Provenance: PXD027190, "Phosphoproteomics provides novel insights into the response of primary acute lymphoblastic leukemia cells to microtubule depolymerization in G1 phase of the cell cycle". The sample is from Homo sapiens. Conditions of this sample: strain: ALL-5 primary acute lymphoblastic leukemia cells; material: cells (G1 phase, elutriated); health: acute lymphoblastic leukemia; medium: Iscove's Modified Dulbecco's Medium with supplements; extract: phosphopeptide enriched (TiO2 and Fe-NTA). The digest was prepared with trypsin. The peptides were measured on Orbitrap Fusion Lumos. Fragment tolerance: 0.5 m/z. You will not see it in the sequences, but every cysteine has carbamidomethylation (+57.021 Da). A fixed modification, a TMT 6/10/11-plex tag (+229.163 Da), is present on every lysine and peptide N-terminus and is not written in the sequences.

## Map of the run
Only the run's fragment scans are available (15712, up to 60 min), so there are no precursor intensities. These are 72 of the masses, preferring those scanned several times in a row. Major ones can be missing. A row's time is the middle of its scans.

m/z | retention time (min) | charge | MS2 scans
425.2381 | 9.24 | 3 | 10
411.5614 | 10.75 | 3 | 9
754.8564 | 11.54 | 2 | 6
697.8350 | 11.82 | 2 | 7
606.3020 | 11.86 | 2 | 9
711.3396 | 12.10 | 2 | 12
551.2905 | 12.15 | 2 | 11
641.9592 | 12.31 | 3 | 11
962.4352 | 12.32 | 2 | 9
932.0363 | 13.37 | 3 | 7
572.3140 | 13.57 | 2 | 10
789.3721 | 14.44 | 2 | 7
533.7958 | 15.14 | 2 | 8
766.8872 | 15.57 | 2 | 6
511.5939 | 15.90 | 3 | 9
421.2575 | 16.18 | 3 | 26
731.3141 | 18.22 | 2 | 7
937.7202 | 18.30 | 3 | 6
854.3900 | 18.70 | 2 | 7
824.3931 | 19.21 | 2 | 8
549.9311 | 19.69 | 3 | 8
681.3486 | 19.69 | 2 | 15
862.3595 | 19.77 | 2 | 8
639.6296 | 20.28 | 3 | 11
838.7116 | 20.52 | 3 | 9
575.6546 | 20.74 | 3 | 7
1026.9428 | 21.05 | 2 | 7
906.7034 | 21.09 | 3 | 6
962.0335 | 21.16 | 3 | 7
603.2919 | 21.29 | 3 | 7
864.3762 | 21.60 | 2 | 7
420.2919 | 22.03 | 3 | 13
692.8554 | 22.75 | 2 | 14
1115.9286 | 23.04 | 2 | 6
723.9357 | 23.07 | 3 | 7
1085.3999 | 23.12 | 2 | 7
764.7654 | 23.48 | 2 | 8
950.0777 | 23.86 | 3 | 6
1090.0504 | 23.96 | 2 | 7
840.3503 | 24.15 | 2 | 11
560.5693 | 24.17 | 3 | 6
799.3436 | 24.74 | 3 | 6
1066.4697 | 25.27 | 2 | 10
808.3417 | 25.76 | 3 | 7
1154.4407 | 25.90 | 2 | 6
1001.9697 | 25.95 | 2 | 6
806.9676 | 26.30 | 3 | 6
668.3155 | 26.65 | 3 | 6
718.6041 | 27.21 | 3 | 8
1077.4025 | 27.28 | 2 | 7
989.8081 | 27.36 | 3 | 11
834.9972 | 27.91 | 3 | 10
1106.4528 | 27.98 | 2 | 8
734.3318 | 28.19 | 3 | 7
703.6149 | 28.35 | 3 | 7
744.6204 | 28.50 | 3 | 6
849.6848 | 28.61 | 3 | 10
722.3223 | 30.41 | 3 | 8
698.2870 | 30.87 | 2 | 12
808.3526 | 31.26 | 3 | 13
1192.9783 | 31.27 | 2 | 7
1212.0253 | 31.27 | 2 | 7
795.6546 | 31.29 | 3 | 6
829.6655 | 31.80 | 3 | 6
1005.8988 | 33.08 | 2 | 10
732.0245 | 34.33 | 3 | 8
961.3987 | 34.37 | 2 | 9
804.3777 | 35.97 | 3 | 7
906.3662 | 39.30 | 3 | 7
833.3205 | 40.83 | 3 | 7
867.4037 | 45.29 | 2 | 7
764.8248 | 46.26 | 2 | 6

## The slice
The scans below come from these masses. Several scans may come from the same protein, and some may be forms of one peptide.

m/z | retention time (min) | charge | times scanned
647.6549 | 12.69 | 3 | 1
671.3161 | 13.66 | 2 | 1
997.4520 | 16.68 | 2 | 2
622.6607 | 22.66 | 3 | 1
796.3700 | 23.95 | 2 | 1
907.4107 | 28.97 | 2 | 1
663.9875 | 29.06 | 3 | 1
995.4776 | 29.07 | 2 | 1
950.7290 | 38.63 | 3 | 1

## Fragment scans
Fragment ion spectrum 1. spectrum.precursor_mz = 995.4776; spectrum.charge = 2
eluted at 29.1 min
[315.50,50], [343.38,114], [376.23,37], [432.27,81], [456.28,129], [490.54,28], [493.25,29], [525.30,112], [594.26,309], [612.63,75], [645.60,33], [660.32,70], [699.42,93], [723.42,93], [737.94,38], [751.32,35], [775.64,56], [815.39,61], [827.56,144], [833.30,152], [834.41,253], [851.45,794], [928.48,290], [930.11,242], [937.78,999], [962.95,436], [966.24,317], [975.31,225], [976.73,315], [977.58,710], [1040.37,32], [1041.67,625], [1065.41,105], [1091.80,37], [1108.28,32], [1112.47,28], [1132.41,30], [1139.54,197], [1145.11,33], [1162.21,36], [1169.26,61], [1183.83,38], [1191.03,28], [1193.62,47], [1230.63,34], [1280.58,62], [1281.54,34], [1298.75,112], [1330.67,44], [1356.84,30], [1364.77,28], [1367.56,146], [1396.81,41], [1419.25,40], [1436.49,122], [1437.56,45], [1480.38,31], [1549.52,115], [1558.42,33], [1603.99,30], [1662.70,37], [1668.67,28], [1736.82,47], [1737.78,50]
Peak identities:
  493.25 y4
  594.26 y5
  723.42 y6
  851.45 y7
  966.24 y8
  1065.41 y9
  1193.62 y10
  1280.58 y11
  1367.56 y12
  343.38 b1
  456.28 b2
  1139.54 b8
  833.30 y7-H2O
  834.41 y7-NH3
  1436.49 y13-H3PO4
  815.39 y14-H2O 2+
  525.30 b3-H3PO4
  699.42 b5-H3PO4
  827.56 b6-H3PO4
  1041.67 b8-H3PO4
  1298.75 b10-H3PO4
  1281.54 y11 13C
  1437.56 y13-H3PO4 13C
Peptide matches: {"LIS[Phospho]SSQVDQETGFNR": "90%", "LISS[Phospho]SQVDQETGFNR": "5%"}
Too few site-determining ions to place the modification firmly.
Source protein: E3 ubiquitin-protein ligase Praja-2 (PJA2, O43164)

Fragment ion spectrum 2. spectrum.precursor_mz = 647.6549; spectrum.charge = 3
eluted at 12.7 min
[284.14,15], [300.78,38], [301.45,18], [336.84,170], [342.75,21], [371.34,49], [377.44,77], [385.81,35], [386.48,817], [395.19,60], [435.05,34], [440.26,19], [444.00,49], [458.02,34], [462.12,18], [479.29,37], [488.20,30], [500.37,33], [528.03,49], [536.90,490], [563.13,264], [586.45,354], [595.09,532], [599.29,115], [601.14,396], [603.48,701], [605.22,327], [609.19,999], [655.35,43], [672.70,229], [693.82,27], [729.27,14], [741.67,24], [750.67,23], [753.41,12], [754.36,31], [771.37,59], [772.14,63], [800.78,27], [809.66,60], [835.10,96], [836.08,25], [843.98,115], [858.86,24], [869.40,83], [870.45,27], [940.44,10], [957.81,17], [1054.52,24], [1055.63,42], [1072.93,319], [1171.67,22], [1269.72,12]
Peak identities:
  869.40 y7
  1055.63 y9
  500.37 b2
  672.70 b4
  336.84 b4 2+
  1072.93 b8
  536.90 b8 2+
  772.14 b12 2+
  800.78 b13 2+
  301.45 y3-H3PO4
  586.45 y11-H3PO4 2+
  750.67 y14-H3PO4 2+
  835.10 b14-H3PO4 2+
  386.48 y10 3+ or y7-H3PO4 2+
  870.45 y7 13C
Peptide matches: {"NRGDLTADSVQRGS[Phospho]R": "95%"}
Source protein: Guided entry of tail-anchored proteins factor CAMLG (CAMLG, P49069)

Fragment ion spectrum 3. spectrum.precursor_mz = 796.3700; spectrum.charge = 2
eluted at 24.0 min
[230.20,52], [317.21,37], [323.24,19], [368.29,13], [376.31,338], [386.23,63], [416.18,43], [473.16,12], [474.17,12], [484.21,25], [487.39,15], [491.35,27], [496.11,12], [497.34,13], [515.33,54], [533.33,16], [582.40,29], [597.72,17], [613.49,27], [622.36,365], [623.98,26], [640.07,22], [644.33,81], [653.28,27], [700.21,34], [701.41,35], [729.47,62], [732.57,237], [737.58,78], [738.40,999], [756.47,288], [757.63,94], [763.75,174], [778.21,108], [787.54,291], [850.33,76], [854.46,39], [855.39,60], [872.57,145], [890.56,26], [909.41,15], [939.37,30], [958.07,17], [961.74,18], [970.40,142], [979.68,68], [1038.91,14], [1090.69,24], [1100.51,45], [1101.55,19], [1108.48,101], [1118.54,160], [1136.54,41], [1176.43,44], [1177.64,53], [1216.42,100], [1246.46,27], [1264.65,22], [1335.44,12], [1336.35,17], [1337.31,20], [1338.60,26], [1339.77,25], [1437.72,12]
Peak identities:
  376.31 y1
  491.35 y2
  622.36 y3
  737.58 y4
  850.33 y5
  979.68 y6
  1108.48 y7
  317.21 b1
  484.21 b2
  613.49 b3
  855.39 b5
  970.40 b6
  1216.42 b8
  1090.69 y7-H2O
  1177.64 y8-H3PO4
  386.23 b2-H3PO4
  515.33 b3-H3PO4
  644.33 b4-H3PO4
  872.57 b6-H3PO4
  1118.54 b8-H3PO4
  787.54 p-H2O 2+
Peptide matches: {"SS[Phospho]EELDMDK": "95%"}
Source protein: Zinc finger protein 704 (ZNF704, Q6ZNC4)

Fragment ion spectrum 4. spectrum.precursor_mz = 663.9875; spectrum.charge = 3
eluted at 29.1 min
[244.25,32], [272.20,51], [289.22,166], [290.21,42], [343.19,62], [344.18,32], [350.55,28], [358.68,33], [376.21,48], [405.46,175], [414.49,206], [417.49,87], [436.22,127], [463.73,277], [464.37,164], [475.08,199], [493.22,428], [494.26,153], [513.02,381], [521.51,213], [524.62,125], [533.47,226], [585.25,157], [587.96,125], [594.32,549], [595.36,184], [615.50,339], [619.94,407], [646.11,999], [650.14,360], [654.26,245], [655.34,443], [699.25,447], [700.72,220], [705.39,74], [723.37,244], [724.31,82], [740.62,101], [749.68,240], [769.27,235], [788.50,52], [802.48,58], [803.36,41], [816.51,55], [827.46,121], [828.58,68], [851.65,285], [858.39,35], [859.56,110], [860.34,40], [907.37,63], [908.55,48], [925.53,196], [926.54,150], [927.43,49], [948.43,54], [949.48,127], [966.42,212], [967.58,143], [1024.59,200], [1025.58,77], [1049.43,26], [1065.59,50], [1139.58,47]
Peak identities:
  289.22 y2
  436.22 y3
  493.22 y4
  594.32 y5
  723.37 y6
  966.42 y8
  1065.59 y9
  533.47 y9 2+
  343.19 b1
  925.53 b6
  1024.59 b7
  513.02 b7 2+
  1139.58 b8
  699.25 b10 2+
  749.68 b11 2+
  851.65 b13 2+
  705.39 y6-H2O
  948.43 y8-H2O
  827.46 b6-H3PO4
  521.51 b8-H3PO4 2+
  585.25 b9-H3PO4 2+
  650.14 b10-H3PO4 2+
  700.72 b11-H3PO4 2+
  802.48 b13-H3PO4 2+
  859.56 b14-H3PO4 2+
  463.73 b7-H3PO4 2+ or b6 2+
  494.26 y4 13C
  595.36 y5 13C
  828.58 b6-H3PO4 13C
  967.58 y8 13C
  1025.58 b7 13C
Peptide matches: {"LISS[Phospho]SQVDQETGFNR": "50%", "LIS[Phospho]SSQVDQETGFNR": "40%", "LISSS[Phospho]QVDQETGFNR": "10%"}
Too few site-determining ions to place the modification firmly.
Source protein: E3 ubiquitin-protein ligase Praja-2 (PJA2, O43164)

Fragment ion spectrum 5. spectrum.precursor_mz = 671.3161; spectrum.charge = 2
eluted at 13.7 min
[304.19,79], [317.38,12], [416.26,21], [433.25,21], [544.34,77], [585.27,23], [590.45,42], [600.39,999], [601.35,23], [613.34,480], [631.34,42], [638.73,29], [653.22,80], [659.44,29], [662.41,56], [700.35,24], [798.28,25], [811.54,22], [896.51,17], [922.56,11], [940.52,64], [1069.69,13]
Peak identities:
  304.19 y2
  433.25 y3
  600.39 y4
  798.28 y6
  416.26 b2
  544.34 b3
  700.35 y6-H3PO4
  811.54 b6-H3PO4
  940.52 b7-H3PO4
  1069.69 b8-H3PO4
  662.41 p-H2O 2+
  601.35 y4 13C
Peptide matches: {"SVQPTS[Phospho]EER": "75%", "SVQPT[Phospho]SEER": "25%"}
Too few site-determining ions to place the modification firmly.
Source protein: Septin-9 (SEPTIN9, Q9UHD8)

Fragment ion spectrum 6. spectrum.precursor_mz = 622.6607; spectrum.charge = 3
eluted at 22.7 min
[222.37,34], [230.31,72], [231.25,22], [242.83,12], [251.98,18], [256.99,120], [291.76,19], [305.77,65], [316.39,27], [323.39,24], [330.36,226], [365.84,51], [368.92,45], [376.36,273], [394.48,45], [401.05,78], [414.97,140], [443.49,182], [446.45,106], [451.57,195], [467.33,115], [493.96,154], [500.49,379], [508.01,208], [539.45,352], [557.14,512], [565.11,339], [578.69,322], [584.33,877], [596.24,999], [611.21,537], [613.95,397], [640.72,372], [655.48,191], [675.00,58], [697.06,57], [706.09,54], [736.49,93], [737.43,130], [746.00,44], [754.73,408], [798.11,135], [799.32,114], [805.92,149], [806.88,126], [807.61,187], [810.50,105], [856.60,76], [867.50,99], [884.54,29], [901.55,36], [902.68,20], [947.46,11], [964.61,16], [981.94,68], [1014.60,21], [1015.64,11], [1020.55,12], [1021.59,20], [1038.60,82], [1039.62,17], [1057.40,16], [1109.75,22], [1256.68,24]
Peak identities:
  376.36 y1
  539.45 y2
  640.72 y3
  754.73 y4
  981.94 y6
  1038.60 y7
  1109.75 y8
  1256.68 y9
  222.37 b2 2+
  305.77 b3 2+
  414.97 b5 2+
  500.49 b7 2+
  557.14 b8 2+
  613.95 b9 2+
  746.00 b11 2+
  736.49 y4-H2O
  256.99 b3-H3PO4 2+
  330.36 b4-H3PO4 2+
  810.50 b5-H2O
  365.84 b5-H3PO4 2+
  394.48 b6-H3PO4 2+
  901.55 b7-H3PO4
  451.57 b7-H3PO4 2+
  1014.60 b8-H3PO4
  508.01 b8-H3PO4 2+
  565.11 b9-H3PO4 2+
  655.48 b10-H2O 2+
  697.06 b11-H3PO4 2+
  443.49 b2 or b6 2+
  867.50 y5 or b6-H2O
  902.68 b7-H3PO4 13C
  1015.64 b8-H3PO4 13C
  1039.62 y7 13C
Peptide matches: {"GRS[Phospho]FAGNLNTYK": "99%"}
Source protein: ATP-dependent 6-phosphofructokinase, platelet type (PFKP, Q01813)

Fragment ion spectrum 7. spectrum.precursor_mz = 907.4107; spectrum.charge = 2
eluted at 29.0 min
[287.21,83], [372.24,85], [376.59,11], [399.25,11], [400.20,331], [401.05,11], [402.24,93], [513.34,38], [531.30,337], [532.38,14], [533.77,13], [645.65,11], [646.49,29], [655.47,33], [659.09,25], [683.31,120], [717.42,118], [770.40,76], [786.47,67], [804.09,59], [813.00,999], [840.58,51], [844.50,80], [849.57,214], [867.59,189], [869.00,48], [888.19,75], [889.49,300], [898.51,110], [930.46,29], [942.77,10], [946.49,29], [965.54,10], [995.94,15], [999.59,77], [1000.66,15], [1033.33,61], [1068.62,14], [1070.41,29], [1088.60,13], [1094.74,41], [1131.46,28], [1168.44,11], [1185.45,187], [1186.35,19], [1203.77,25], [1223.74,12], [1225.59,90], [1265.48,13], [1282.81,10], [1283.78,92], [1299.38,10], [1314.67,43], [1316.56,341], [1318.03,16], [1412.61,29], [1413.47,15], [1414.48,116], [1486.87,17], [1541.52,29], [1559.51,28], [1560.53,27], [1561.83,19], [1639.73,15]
Peak identities:
  402.24 y3
  531.30 y4
  646.49 y5
  717.42 y6
  1131.46 y9
  1414.48 y11
  287.21 b1
  400.20 b2
  683.31 b4
  770.40 b5
  930.46 b6
  1283.78 b9
  1412.61 b10
  1639.73 b12
  513.34 y4-H2O
  786.47 y7-H3PO4
  946.49 y8-H3PO4
  1033.33 y9-H3PO4
  1316.56 y11-H3PO4
  999.59 b7-H3PO4
  1070.41 b8-H3PO4
  1185.45 b9-H3PO4
  1314.67 b10-H3PO4
  1541.52 b12-H3PO4
  372.24 a2
  655.47 a4
  898.51 p-H2O 2+
  401.05 b2 13C
  532.38 y4 13C
  1000.66 b7-H3PO4 13C
  1186.35 b9-H3PO4 13C
Peptide matches: {"GLPWSCS[Phospho]ADEVQR": "98%"}
Source protein: Heterogeneous nuclear ribonucleoprotein H (HNRNPH1, P31943)

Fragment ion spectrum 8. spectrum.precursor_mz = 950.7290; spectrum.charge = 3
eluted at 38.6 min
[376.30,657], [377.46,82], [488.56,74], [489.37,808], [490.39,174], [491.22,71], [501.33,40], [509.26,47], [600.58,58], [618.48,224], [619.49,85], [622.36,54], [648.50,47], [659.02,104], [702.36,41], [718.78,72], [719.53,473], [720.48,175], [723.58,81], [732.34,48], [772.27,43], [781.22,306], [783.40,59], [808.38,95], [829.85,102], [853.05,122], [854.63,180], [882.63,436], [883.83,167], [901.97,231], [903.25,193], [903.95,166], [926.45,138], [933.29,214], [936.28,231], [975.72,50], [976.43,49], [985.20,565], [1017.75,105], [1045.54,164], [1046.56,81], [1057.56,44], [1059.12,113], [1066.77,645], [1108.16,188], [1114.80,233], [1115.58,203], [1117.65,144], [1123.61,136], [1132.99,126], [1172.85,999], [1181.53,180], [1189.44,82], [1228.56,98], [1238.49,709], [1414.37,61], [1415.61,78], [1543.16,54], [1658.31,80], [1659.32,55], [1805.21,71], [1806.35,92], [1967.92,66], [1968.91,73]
Peak identities:
  376.30 y1
  489.37 y2
  618.48 y3
  719.53 y4
  882.63 y5
  1045.54 y6
  718.78 y9 2+
  501.33 b3
  1228.56 b8
  1414.37 b10
  772.27 b11 2+
  829.85 b12 2+
  903.25 b13 2+
  985.20 b14 2+
  1066.77 b15 2+
  1181.53 b17 2+
  659.02 b10-H3PO4 2+
  723.58 b11-H3PO4 2+
  781.22 b12-H3PO4 2+
  854.63 b13-H3PO4 2+
  936.28 b14-H3PO4 2+
  1017.75 b15-H3PO4 2+
  1057.56 b15-H2O 2+
  1108.16 b16-H2O 2+
  1189.44 b18-H3PO4 2+
  377.46 y1 13C
  490.39 y2 13C
  619.49 y3 13C
  720.48 y4 13C
  883.83 y5 13C
  1046.56 y6 13C
Peptide matches: {"VGDS[Phospho]DYS[Phospho]DGEEDFYYTEIK": "65%", "VGDS[Phospho]DY[Phospho]SDGEEDFYYTEIK": "15%", "VGDSDY[Phospho]S[Phospho]DGEEDFYYTEIK": "15%"}
Too few site-determining ions to place the modification firmly.
Source protein: Zinc finger protein 704 (ZNF704, Q6ZNC4)

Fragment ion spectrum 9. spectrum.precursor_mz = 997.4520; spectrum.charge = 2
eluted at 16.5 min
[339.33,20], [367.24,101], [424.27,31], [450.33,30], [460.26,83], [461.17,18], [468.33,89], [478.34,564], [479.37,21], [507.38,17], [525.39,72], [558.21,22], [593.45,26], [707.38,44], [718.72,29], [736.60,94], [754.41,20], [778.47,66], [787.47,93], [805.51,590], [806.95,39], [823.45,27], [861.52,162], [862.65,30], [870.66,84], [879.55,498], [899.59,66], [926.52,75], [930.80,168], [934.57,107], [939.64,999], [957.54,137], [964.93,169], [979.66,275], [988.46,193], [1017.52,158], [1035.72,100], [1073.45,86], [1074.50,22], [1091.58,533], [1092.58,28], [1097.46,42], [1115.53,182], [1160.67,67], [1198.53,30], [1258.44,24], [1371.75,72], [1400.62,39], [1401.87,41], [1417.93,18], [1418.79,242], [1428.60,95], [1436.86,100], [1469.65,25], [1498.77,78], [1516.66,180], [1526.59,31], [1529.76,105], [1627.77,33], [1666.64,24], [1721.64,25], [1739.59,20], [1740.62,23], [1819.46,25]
Peak identities:
  478.34 y4
  593.45 y5
  707.38 y6
  778.47 y7
  879.55 y8
  1091.58 y10
  1258.44 y11
  1469.65 y13
  1526.59 y14
  1627.77 y15
  367.24 b1
  468.33 b2
  525.39 b3
  736.60 b5
  1115.53 b8
  1516.66 b12
  787.47 b13 2+
  460.26 y4-H2O
  1160.67 y11-H3PO4
  1371.75 y13-H3PO4
  1428.60 y14-H3PO4
  1529.76 y15-H3PO4
  450.33 b2-H2O
  507.38 b3-H2O
  805.51 b6-H3PO4
  1017.52 b8-H3PO4
  1097.46 b8-H2O
  1198.53 b9-H2O
  1418.79 b12-H3PO4
  1498.77 b12-H2O
  339.33 a1
  861.52 y8-H2O or b15-H3PO4 2+
  988.46 p-H2O 2+
  461.17 y4-H2O 13C
  479.37 y4 13C
  1092.58 y10 13C
Peptide matches: {"HTGPNS[Phospho]PDTANDGFVR": "99%"}
Source protein: Heterogeneous nuclear ribonucleoprotein H (HNRNPH1, P31943) (or a close relative)

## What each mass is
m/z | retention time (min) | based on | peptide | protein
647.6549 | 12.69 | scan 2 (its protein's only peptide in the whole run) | NRGDLTADSVQRGS[Phospho]R | CAMLG (rests on one peptide)
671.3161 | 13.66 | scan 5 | SVQPTS[Phospho]EER (site uncertain) | SEPTIN9
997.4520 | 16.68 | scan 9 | HTGPNS[Phospho]PDTANDGFVR | HNRNPH1 (or a close relative)
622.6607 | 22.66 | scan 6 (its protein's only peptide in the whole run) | GRS[Phospho]FAGNLNTYK | PFKP (rests on one peptide)
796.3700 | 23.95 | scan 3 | SS[Phospho]EELDMDK | ZNF704
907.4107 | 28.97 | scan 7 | GLPWSCS[Phospho]ADEVQR | HNRNPH1
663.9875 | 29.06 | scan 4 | LISS[Phospho]SQVDQETGFNR (site uncertain) | PJA2
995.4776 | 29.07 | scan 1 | LIS[Phospho]SSQVDQETGFNR (site uncertain) | PJA2
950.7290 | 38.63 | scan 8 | VGDS[Phospho]DYS[Phospho]DGEEDFYYTEIK (site uncertain) | ZNF704

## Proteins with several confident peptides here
- Scans 3 and 8: 2 peptides of Zinc finger protein 704 (ZNF704, Q6ZNC4). These scans cover residues 76-84 and 222-240 of its 412 residues.
- Scans 7 and 9: 2 peptides of Heterogeneous nuclear ribonucleoprotein H (HNRNPH1, P31943). These scans cover residues 17-29 and 99-114 of its 449 residues. 1 of the peptides could also come from a close relative.